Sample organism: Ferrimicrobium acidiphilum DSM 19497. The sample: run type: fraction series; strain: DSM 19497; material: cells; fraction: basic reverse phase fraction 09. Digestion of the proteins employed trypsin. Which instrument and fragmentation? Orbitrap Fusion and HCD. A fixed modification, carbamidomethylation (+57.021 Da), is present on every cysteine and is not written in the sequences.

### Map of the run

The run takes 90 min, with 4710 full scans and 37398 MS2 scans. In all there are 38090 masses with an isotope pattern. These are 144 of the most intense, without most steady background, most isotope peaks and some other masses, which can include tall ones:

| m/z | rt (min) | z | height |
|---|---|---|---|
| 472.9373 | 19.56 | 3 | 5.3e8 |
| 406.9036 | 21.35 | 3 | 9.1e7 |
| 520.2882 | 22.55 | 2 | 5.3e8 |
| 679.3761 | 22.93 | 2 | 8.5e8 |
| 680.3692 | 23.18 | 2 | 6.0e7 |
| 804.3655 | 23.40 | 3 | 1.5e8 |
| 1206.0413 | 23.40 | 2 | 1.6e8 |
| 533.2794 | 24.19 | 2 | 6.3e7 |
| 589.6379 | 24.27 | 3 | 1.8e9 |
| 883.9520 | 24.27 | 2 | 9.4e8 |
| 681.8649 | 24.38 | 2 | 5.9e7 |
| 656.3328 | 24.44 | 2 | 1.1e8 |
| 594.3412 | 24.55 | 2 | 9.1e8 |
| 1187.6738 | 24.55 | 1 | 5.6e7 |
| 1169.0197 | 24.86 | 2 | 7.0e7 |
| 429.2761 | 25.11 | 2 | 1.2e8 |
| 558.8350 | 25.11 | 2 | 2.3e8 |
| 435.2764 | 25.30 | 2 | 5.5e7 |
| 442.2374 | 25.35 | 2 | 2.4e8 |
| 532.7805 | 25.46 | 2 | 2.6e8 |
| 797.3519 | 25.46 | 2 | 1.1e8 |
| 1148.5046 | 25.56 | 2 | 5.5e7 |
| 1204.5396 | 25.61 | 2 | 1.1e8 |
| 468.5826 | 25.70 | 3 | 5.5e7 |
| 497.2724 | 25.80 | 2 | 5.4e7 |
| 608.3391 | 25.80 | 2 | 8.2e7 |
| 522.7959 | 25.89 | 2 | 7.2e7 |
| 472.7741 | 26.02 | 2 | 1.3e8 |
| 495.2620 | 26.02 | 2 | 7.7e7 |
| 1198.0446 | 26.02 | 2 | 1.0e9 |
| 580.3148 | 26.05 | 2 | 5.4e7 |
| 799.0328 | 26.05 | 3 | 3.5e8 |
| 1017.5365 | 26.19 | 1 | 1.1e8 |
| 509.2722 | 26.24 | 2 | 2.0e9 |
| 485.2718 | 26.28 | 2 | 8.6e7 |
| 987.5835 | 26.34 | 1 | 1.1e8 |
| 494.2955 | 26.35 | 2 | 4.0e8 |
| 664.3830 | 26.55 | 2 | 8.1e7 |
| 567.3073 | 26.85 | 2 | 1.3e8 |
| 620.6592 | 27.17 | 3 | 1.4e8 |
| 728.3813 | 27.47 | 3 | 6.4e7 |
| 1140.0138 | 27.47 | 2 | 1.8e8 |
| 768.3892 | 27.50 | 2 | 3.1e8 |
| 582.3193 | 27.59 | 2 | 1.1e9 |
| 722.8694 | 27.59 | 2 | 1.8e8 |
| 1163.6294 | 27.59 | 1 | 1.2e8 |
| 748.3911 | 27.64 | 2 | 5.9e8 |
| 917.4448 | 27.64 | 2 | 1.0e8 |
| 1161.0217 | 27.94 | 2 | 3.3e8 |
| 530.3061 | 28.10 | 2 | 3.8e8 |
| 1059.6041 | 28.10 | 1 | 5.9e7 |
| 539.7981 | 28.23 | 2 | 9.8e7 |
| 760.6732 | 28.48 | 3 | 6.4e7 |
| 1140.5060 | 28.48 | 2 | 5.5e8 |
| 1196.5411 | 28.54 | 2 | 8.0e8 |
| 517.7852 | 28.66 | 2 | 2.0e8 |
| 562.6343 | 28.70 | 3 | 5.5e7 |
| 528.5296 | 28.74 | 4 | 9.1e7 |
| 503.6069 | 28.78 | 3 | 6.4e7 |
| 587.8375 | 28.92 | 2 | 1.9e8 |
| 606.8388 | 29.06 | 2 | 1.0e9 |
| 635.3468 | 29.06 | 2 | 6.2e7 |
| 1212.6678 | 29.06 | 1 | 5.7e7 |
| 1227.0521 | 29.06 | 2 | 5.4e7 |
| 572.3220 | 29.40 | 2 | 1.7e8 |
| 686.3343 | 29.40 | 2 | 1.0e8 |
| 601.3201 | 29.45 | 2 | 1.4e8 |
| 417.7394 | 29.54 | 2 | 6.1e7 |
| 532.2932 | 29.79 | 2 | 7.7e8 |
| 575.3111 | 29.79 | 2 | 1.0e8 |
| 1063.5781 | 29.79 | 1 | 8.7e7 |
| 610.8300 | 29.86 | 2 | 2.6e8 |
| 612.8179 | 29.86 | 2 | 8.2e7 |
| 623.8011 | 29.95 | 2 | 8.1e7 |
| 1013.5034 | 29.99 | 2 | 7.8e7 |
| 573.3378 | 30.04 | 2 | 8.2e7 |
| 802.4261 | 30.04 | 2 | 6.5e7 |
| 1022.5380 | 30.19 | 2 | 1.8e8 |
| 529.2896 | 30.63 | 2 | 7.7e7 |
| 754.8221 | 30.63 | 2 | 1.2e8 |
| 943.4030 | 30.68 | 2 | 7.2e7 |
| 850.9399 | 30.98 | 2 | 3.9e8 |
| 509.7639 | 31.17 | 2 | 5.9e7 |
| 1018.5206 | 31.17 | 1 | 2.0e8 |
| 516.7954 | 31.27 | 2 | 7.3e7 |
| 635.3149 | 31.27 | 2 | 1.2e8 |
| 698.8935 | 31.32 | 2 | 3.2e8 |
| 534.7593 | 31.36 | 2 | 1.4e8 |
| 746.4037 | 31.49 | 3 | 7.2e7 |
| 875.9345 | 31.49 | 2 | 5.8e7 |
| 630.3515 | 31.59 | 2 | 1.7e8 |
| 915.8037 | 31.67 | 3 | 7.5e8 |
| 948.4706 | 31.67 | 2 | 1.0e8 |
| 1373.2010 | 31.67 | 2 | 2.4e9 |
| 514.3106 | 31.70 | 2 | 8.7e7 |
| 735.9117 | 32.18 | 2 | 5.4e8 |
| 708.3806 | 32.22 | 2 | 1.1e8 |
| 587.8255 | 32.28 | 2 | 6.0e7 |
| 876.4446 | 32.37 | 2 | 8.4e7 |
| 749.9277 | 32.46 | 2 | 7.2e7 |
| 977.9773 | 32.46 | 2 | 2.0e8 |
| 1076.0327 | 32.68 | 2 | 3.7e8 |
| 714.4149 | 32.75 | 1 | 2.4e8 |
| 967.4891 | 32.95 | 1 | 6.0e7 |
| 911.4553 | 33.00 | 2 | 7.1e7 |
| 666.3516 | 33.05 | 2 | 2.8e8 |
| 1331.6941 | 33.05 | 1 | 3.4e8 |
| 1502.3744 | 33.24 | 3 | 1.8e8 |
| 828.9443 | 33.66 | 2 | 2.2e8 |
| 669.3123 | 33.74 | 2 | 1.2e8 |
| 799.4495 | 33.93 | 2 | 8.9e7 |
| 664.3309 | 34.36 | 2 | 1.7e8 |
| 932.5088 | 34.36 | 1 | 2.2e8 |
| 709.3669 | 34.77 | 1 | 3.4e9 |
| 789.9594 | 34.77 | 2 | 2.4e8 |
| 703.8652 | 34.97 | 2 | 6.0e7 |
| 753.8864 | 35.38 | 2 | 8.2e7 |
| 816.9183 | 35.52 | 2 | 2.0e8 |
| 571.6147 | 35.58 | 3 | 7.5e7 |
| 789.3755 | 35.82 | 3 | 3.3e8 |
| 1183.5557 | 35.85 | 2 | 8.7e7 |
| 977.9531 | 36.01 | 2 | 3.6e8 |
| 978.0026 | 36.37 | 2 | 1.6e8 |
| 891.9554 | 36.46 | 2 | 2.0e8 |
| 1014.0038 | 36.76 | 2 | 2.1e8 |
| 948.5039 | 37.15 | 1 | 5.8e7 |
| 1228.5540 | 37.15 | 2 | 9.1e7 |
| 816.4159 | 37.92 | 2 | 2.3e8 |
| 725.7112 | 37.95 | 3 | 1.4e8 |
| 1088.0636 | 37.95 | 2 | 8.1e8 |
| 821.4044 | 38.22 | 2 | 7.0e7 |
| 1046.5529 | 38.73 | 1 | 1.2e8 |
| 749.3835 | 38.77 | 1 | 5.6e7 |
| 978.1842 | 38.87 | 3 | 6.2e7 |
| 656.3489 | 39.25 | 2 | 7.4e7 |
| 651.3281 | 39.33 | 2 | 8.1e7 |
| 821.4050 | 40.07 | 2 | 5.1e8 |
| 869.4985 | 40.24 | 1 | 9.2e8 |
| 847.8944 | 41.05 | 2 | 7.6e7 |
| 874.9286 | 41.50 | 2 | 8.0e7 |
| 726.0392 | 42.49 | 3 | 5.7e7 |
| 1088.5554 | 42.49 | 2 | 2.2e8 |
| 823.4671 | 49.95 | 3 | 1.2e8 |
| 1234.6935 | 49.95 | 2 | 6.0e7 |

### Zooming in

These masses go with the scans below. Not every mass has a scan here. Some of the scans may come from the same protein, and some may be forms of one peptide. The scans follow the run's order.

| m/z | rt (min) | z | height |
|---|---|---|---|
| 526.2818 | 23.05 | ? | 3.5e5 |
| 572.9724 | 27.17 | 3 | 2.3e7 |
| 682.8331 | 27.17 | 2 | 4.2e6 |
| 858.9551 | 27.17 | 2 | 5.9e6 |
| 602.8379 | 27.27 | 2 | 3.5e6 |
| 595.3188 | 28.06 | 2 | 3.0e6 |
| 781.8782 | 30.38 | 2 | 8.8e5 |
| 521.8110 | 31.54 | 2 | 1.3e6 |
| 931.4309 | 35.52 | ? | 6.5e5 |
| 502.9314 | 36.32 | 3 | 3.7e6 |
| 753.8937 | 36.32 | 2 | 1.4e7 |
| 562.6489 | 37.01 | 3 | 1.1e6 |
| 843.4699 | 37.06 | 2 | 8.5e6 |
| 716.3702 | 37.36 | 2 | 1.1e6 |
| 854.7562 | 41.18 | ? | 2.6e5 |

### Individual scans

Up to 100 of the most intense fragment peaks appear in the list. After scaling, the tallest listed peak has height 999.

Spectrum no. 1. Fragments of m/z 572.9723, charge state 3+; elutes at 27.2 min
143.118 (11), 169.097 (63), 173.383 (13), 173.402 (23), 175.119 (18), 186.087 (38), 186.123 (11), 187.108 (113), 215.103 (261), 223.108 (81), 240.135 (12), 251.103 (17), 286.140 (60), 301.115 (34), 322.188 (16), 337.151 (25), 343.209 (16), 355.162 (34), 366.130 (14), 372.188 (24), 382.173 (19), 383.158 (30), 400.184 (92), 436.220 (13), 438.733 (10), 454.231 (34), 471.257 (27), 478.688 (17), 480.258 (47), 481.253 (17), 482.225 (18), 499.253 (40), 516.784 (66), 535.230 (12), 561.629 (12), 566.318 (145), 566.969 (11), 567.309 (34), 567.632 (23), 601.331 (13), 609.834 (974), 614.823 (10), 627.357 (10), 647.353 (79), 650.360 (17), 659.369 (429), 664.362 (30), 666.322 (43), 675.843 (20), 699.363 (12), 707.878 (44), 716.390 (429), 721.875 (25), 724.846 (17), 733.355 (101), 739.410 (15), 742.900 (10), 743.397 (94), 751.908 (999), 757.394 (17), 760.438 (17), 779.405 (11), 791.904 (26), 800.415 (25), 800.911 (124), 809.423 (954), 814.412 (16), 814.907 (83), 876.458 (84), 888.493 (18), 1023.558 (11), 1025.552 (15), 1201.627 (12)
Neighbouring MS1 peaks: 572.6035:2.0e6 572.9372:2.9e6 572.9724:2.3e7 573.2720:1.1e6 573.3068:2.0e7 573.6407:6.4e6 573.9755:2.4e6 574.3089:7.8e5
Interpreted peaks: 751.908 = y14^2+; 609.834 = y11^2+; 809.423 = y15^2+; 716.390 = y13^2+; 659.369 = y12^2+; 215.103 = b2; 566.318 = y10^2+; 800.911 = y15-NH3^2+; 187.108 = a2; 743.397 = y14-NH3^2+; 400.184 = b4; 876.458 = y8; 516.784 = y9^2+; 286.140 = b3; 480.258 = y4; 707.878 = y13-NH3^2+; 666.322 = y6; 499.253 = b5; 186.087 = int AN; 301.115 = int DAN; 383.158 = b4-NH3; 471.257 = a5; 800.415 = y15-H2O^2+; 372.188 = a4; 382.173 = b4-H2O; 482.225 = b5-NH3; 175.119 = y1; 650.360 = y12-H2O^2+; 343.209 = int SVR; 322.188 = y2; 1201.627 = y11-NH3; 566.969 = parent-H2O^3+; 779.405 = y7; 438.733 = y8^2+; 742.900 = y14-H2O^2+
Proposed peptide: VDANVSVRPIGETGFR
How sure: 99%
Source protein: Aspartyl/glutamyl-tRNA(Asn/Gln) amidotransferase subunit B (gatB, A0A0D8FYL8)
Likely also present: SYDMGHHQLPVEFR (3+, m/z 572.60): 251.103 = b2; 366.130 = b3; 647.353 = y5; 760.438 = y6; 888.493 = y7; 1025.552 = y8

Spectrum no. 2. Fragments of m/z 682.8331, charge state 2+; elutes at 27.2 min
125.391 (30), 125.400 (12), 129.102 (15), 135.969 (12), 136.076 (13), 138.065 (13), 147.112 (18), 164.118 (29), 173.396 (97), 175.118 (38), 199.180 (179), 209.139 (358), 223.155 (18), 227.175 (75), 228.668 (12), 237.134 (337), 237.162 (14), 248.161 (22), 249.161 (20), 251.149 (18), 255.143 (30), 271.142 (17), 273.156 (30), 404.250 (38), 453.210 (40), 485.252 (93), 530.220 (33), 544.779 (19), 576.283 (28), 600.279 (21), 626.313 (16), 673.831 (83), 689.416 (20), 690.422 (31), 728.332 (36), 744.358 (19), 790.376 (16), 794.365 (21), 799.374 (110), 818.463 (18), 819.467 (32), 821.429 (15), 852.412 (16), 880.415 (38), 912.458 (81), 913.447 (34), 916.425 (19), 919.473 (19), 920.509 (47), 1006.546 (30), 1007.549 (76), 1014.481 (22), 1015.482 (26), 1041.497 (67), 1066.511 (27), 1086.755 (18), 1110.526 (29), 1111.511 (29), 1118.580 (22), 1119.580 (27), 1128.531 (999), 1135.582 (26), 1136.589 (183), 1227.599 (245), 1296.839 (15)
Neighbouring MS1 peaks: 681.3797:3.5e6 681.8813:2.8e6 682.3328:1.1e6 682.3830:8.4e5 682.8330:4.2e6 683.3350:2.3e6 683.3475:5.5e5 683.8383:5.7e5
Interpreted peaks: 1128.531 = y9; 209.139 = a2; 237.134 = b2; 1227.599 = y10; 799.374 = y6; 485.252 = y3; 673.831 = parent-H2O^2+; 912.458 = y7; 1041.497 = y8; 453.210 = b4; 175.118 = y1; 880.415 = b8; 728.332 = y5; 1110.526 = y9-H2O; 1111.511 = y9-NH3; 600.279 = y4; 136.076 = Y immonium
Proposed peptide: HVSELAQDYFR
How sure: 99%
Source protein: Methionine synthase (metH, A0A0D8FYZ1)
Likely also present: LIESTETALGVTK (2+, m/z 681.38): 147.112 = y1; 227.175 = b2; 248.161 = y2; 404.250 = y4; 689.416 = y7; 818.463 = y8; 1006.546 = y10; 1135.582 = y11

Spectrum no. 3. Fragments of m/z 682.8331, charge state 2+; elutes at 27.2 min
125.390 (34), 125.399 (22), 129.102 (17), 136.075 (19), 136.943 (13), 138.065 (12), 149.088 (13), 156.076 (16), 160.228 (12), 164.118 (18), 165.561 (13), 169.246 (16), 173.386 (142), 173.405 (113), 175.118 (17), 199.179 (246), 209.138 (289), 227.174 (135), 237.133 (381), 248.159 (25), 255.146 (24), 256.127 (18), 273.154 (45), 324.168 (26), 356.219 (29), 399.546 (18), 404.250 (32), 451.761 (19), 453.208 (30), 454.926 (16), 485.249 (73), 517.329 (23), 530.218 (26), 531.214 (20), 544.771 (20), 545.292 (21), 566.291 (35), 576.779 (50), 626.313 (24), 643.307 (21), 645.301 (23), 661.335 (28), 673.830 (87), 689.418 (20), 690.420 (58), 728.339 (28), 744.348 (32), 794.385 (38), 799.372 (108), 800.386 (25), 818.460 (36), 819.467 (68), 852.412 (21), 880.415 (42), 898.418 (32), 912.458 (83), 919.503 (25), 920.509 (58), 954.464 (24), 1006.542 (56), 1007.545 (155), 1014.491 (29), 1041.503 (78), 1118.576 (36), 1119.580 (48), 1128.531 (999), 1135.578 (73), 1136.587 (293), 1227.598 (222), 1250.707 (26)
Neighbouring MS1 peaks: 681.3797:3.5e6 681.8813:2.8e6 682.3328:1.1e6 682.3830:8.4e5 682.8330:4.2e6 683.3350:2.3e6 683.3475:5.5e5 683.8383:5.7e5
Same precursor as scan 2 and at about the same time. Shared peaks include that scan's y1, y3, y5, y6, y7, y8, y9 and y10.
Interpreted peaks: 1128.531 = y9; 237.133 = b2; 209.138 = a2; 1227.598 = y10; 799.372 = y6; 673.830 = parent-H2O^2+; 912.458 = y7; 1041.503 = y8; 485.249 = y3; 880.415 = b8; 566.291 = b5; 453.208 = b4; 728.339 = y5; 324.168 = b3; 136.075 = Y immonium; 175.118 = y1
Proposed peptide: HVSELAQDYFR
How sure: 99%
Source protein: Methionine synthase (metH, A0A0D8FYZ1)
Likely also present: LIESTETALGVTK (2+, m/z 681.38): 227.174 = b2; 248.159 = y2; 356.219 = b3; 404.250 = y4; 689.418 = y7; 818.460 = y8; 919.503 = y9; 1006.542 = y10; 1135.578 = y11

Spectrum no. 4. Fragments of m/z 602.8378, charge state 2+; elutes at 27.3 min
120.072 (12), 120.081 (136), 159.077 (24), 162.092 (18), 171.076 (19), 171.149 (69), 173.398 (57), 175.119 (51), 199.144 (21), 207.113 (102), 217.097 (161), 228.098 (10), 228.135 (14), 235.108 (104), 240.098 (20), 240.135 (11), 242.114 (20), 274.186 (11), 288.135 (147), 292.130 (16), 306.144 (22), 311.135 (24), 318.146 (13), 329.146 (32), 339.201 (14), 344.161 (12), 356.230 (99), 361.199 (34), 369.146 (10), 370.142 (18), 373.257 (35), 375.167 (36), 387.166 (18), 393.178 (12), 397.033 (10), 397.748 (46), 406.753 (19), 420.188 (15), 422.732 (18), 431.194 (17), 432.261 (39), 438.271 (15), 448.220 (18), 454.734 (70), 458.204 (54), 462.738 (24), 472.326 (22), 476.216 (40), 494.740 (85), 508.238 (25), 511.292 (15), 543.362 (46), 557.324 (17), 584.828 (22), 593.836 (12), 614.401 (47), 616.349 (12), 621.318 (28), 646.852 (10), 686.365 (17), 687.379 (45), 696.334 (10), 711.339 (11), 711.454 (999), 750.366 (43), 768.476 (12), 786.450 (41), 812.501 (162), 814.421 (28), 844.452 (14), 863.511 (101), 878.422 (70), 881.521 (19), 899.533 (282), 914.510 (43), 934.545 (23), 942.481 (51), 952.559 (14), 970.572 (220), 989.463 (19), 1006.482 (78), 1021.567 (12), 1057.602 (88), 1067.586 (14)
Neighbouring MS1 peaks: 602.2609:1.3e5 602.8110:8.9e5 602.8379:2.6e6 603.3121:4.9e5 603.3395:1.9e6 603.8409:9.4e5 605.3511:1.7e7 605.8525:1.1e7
Interpreted peaks: 711.454 = y7; 899.533 = y9; 970.572 = y10; 812.501 = y8; 217.097 = b2-H2O; 288.135 = b3-H2O; 120.081 = F immonium; 235.108 = b2; 207.113 = a2; 356.230 = y7^2+; 1057.602 = y11; 175.119 = y1; 614.401 = y6; 397.748 = y8-H2O^2+; 543.362 = y5; 476.216 = b5-H2O; 375.167 = b4-H2O; 373.257 = y3; 159.077 = int SA; 306.144 = b3; 472.326 = y4; 406.753 = y8^2+; 881.521 = y9-H2O; 438.271 = int PAAVV; 339.201 = int PAAV; 952.559 = y10-H2O; 593.836 = parent-H2O^2+; 393.178 = b4; 240.135 = int PAA; 274.186 = y2
Proposed peptide: FSASTPAAVVVR
How sure: 99%
Source protein: Precorrin-4 C(11)-methyltransferase (cobM, A0A0D8FXM2)
Likely also present: VVQQELM[+15.9949]WR (2+, m/z 602.81): 199.144 = b2; 361.199 = y2; 508.238 = y3; 621.318 = y4; 750.366 = y5; 878.422 = y6; 1006.482 = y7

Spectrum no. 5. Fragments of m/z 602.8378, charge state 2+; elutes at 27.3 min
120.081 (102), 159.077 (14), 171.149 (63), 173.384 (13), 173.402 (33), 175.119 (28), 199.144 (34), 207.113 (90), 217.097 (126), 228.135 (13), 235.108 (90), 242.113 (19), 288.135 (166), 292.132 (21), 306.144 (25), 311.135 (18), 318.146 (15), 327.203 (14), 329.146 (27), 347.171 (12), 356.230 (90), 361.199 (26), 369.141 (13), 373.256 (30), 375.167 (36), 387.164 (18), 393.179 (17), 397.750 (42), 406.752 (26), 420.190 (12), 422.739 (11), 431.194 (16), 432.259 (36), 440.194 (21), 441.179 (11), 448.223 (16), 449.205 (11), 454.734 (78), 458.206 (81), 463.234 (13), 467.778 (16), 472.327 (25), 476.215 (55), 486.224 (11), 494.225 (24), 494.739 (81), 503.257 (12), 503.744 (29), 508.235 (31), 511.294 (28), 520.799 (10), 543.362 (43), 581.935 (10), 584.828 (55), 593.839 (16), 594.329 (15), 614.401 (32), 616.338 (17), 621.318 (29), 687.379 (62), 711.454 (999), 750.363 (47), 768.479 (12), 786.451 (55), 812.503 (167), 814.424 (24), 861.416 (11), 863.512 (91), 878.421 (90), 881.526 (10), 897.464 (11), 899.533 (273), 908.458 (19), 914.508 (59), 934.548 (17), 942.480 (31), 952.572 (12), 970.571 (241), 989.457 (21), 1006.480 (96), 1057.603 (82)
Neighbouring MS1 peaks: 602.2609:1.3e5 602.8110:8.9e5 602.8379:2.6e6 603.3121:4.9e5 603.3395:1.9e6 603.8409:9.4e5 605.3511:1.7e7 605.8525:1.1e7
Same precursor as scan 4 and at about the same time. Recurring here: scan 4's y6, y7, y7^2+, y8, y8^2+, y9, y10 and y11.
Interpreted peaks: 711.454 = y7; 899.533 = y9; 970.571 = y10; 812.503 = y8; 288.135 = b3-H2O; 217.097 = b2-H2O; 120.081 = F immonium; 235.108 = b2; 356.230 = y7^2+; 207.113 = a2; 1057.603 = y11; 476.215 = b5-H2O; 543.362 = y5; 397.750 = y8-H2O^2+; 375.167 = b4-H2O; 614.401 = y6; 373.256 = y3; 175.119 = y1; 406.752 = y8^2+; 306.144 = b3; 472.327 = y4; 494.225 = b5; 393.179 = b4; 593.839 = parent-H2O^2+; 594.329 = parent-NH3^2+; 159.077 = int SA; 881.526 = y9-H2O
Proposed peptide: FSASTPAAVVVR
How sure: 99%
Source protein: Precorrin-4 C(11)-methyltransferase (cobM, A0A0D8FXM2)
Likely also present: VVQQELM[+15.9949]WR (2+, m/z 602.81): 199.144 = b2; 327.203 = b3; 361.199 = y2; 508.235 = y3; 621.318 = y4; 750.363 = y5; 878.421 = y6; 1006.480 = y7

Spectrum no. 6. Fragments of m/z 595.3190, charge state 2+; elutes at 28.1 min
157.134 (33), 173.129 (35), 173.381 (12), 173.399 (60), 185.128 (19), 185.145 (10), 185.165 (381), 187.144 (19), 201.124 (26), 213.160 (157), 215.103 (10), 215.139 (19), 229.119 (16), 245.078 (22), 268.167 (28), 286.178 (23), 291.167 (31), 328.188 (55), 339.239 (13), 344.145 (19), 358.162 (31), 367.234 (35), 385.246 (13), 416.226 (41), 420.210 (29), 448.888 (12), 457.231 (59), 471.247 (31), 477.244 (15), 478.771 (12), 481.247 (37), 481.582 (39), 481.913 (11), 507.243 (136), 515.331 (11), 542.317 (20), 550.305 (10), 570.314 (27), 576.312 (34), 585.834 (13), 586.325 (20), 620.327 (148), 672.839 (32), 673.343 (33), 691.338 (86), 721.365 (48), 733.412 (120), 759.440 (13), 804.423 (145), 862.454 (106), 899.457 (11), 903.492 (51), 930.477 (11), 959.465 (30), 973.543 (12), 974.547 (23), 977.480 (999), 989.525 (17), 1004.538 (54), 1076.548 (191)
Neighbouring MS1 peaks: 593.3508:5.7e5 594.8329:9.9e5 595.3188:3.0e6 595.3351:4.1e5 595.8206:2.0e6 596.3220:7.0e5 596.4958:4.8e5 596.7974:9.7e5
Interpreted peaks: 977.480 = y9; 185.165 = a2; 1076.548 = y10; 213.160 = b2; 620.327 = y6; 507.243 = y5; 733.412 = y7; 862.454 = y8; 457.231 = b4; 328.188 = b3; 173.129 = int LS-CO; 358.162 = int DEL; 291.167 = y3; 471.247 = int DELL; 959.465 = y9-H2O; 420.210 = y4; 570.314 = b5; 201.124 = int LS; 245.078 = int DE; 542.317 = a5; 344.145 = int VDE; 215.103 = int VD
Proposed peptide: IVDELLSEGSK
How sure: 99%
Source protein: Precorrin-4 C(11)-methyltransferase (cobM, A0A0D8FXM2)

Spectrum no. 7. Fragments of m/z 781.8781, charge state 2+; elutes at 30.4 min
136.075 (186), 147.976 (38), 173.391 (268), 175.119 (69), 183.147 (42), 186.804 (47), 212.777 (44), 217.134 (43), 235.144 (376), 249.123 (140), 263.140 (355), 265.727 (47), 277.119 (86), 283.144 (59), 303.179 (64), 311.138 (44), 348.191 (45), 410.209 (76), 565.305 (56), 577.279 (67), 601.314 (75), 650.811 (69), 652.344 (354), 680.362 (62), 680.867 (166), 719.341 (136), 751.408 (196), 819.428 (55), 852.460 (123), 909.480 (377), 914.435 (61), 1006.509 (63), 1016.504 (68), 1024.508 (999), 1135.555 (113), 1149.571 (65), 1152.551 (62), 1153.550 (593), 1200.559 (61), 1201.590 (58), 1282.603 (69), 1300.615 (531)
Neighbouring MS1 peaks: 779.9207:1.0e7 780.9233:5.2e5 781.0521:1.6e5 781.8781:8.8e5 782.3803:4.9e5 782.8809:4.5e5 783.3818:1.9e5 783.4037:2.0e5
Interpreted peaks: 1024.508 = y9; 1153.550 = y10; 1300.615 = y11; 909.480 = y8; 235.144 = a2; 263.140 = b2; 652.344 = y5; 751.408 = y6; 136.075 = Y immonium; 249.123 = int FE-CO; 852.460 = y7; 1135.555 = y10-H2O; 277.119 = int FE; 410.209 = b3; 175.119 = y1; 650.811 = y11^2+; 1282.603 = y11-H2O; 577.279 = y10^2+; 303.179 = y2; 1006.509 = y9-H2O; 283.144 = int YF-CO; 565.305 = y4; 311.138 = int YF
Proposed peptide: VYFEN[+0.9840]GTVSYVQR
How sure: 99%
Source protein: phospholipase D (cls, A0A0D8FXW0)

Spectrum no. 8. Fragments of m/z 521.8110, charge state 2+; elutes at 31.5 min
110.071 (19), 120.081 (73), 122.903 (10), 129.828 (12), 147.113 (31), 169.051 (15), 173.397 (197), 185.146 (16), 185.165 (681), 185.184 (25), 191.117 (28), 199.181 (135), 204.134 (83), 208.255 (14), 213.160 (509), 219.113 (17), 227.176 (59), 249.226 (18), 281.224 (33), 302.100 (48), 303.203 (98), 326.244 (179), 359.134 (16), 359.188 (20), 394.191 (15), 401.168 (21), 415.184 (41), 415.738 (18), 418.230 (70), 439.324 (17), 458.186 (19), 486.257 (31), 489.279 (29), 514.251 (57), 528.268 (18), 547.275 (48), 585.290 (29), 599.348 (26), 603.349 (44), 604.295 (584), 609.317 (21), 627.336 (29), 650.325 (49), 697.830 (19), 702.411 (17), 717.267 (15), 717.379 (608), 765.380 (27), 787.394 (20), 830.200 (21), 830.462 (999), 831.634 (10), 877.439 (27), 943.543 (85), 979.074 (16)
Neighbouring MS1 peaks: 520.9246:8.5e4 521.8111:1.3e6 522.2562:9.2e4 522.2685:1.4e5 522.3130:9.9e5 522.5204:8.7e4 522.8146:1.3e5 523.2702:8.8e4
Interpreted peaks: 830.462 = y8; 185.165 = a2; 717.379 = y7; 604.295 = y6; 213.160 = b2; 326.244 = b3; 199.181 = int II-CO; 303.203 = y3; 943.543 = y9; 204.134 = y2; 418.230 = y4; 227.176 = int II; 547.275 = y5; 302.100 = int GED; 415.184 = int LGED; 147.113 = y1; 401.168 = int GEDV; 415.738 = y8^2+; 439.324 = b4
Proposed peptide: VIILGEDVGK
How sure: 99%
Source protein: Pyruvate dehydrogenase E1 component subunit beta (pdhB, A0A0D8FUC0)

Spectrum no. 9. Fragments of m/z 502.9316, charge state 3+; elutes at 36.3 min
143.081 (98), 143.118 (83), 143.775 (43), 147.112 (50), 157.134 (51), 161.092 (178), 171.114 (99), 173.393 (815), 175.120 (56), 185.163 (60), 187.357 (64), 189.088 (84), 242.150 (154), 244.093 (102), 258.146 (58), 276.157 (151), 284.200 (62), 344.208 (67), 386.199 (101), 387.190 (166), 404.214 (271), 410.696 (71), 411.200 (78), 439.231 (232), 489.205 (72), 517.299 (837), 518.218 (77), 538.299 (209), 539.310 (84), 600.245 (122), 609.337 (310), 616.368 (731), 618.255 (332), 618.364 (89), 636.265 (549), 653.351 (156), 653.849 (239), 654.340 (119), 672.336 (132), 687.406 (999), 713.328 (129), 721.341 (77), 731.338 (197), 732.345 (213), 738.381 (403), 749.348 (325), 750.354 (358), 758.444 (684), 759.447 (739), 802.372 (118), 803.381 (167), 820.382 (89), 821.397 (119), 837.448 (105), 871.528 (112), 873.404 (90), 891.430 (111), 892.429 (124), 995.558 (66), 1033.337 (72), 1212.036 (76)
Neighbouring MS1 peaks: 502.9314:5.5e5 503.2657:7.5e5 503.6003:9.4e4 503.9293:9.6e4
Interpreted peaks: 687.406 = y6; 517.299 = y4; 616.368 = y5; 758.444 = y7; 636.265 = b7; 618.255 = b7-H2O; 749.348 = b8; 404.214 = y3; 731.338 = b8-H2O; 161.092 = a2; 387.190 = y3-NH3; 242.150 = int IQ; 276.157 = y2; 892.429 = b10 isotope; 802.372 = b9-H2O; 871.528 = y8; 891.430 = b10; 244.093 = int GGE; 171.114 = int AV; 143.081 = int AA; 820.382 = b9; 189.088 = b2; 143.118 = int AV-CO; 344.208 = y6^2+; 284.200 = int AVI; 258.146 = y2-H2O; 147.112 = y1
Proposed peptide: TSGFGGELAAVIQEK
How sure: 99%
Source protein: Pyruvate dehydrogenase E1 component subunit beta (pdhB, A0A0D8FUC0)

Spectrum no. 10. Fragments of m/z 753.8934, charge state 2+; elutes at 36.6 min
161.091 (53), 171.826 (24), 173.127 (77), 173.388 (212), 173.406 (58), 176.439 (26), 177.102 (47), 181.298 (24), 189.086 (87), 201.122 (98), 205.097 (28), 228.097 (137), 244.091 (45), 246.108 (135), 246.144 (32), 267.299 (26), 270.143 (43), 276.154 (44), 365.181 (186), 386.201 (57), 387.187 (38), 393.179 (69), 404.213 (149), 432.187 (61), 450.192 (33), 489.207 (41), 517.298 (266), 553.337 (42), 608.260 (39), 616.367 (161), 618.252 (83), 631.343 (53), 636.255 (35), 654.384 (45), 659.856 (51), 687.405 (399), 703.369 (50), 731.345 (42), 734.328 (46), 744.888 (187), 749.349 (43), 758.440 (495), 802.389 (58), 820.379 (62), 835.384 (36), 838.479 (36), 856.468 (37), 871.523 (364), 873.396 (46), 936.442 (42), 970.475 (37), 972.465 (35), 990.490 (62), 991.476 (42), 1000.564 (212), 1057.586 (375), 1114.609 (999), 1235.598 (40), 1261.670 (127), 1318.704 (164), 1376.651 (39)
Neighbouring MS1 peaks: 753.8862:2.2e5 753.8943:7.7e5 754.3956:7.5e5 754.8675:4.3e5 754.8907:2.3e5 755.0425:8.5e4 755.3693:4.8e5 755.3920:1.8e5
The same neutral mass as scan 9, in a different charge state and at about the same time. Recurring here: scan 9's b9, y2, y3, y4, y5, y6, y7 and y8.
Interpreted peaks: 1114.609 = y11; 758.440 = y7; 687.405 = y6; 1057.586 = y10; 871.523 = y8; 517.298 = y4; 1000.564 = y9; 744.888 = parent-H2O^2+; 365.181 = a4; 1318.704 = y13; 616.367 = y5; 404.213 = y3; 228.097 = b3-H2O; 246.108 = b3; 1261.670 = y12; 189.086 = b2; 618.252 = b7-H2O; 393.179 = b4; 820.379 = b9; 990.490 = b11; 432.187 = b5-H2O; 386.201 = y3-H2O; 631.343 = y12^2+; 161.091 = a2; 659.856 = y13^2+; 703.369 = y14^2+; 177.102 = int GF-CO; 873.396 = b10-H2O; 244.091 = int GGE; 276.154 = y2; 749.349 = b8; 731.345 = b8-H2O; 489.207 = b6-H2O; 387.187 = y3-NH3; 972.465 = b11-H2O; 636.255 = b7; 450.192 = b5; 205.097 = int GF
Proposed peptide: TSGFGGELAAVIQEK
How sure: 99%
Source protein: Pyruvate dehydrogenase E1 component subunit beta (pdhB, A0A0D8FUC0)

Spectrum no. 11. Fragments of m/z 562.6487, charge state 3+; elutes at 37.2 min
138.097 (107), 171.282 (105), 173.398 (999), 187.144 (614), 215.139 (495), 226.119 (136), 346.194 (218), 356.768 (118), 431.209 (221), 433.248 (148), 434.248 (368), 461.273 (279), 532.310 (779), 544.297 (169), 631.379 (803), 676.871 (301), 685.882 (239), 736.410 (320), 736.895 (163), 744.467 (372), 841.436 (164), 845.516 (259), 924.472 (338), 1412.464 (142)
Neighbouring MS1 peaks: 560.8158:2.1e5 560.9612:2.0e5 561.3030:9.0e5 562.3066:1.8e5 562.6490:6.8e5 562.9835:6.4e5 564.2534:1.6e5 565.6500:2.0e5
Interpreted peaks: 631.379 = y6; 532.310 = y5; 187.144 = a2; 215.139 = b2; 744.467 = y7; 924.472 = b9-H2O; 736.410 = y14^2+; 676.871 = y13-H2O^2+; 461.273 = y4; 845.516 = y8; 685.882 = y13^2+; 841.436 = b8
Proposed peptide: TLTPLDEATLVASVQK
How sure: 90%
Source protein: Pyruvate dehydrogenase E1 component subunit beta (pdhB, A0A0D8FUC0)

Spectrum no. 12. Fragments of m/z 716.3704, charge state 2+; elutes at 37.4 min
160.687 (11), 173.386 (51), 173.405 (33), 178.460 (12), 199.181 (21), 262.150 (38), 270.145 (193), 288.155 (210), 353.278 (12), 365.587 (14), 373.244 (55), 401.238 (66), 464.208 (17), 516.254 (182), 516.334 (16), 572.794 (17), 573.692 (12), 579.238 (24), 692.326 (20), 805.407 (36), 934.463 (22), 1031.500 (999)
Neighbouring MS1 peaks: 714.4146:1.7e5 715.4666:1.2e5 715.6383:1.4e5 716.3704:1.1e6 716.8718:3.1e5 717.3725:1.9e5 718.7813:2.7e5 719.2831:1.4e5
Interpreted peaks: 1031.500 = y9; 288.155 = b3; 270.145 = b3-H2O; 516.254 = y9^2+; 401.238 = b4; 373.244 = a4; 262.150 = y2; 805.407 = y7; 579.238 = y5; 692.326 = y6; 464.208 = y4; 572.794 = y10^2+
Proposed peptide: SSLIPELLDSDSR
How sure: 99%
Source protein: Major facilitator superfamily protein (FEAC_14990, A0A0D8FWU4)

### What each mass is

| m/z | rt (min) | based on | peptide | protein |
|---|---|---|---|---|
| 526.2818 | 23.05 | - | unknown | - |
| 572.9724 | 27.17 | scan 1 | VDANVSVRPIGETGFR | gatB |
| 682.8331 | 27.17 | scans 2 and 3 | HVSELAQDYFR | metH |
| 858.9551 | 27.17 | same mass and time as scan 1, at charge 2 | VDANVSVRPIGETGFR | gatB |
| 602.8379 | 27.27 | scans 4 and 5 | FSASTPAAVVVR | cobM |
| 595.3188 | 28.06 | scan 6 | IVDELLSEGSK | cobM |
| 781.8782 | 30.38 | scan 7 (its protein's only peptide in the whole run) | VYFEN[+0.9840]GTVSYVQR | cls (rests on one peptide) |
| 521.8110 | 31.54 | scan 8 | VIILGEDVGK | pdhB |
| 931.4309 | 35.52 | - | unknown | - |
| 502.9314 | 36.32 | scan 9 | TSGFGGELAAVIQEK | pdhB |
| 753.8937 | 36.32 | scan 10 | TSGFGGELAAVIQEK | pdhB |
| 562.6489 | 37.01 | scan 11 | TLTPLDEATLVASVQK | pdhB |
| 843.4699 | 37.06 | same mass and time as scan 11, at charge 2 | TLTPLDEATLVASVQK | pdhB |
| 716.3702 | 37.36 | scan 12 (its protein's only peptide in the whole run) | SSLIPELLDSDSR | Major facilitator superfamily protein (A0A0D8FWU4) (rests on one peptide) |
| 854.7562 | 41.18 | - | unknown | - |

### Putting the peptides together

- Scans 4, 5 and 6: 2 peptides of Precorrin-4 C(11)-methyltransferase (cobM, A0A0D8FXM2). These scans cover residues 173-195 of its 273 residues.
- Scans 8, 9, 10 and 11: 3 peptides of Pyruvate dehydrogenase E1 component subunit beta (pdhB, A0A0D8FUC0). These scans cover residues 24-33, 239-254 and 267-281 of its 326 residues.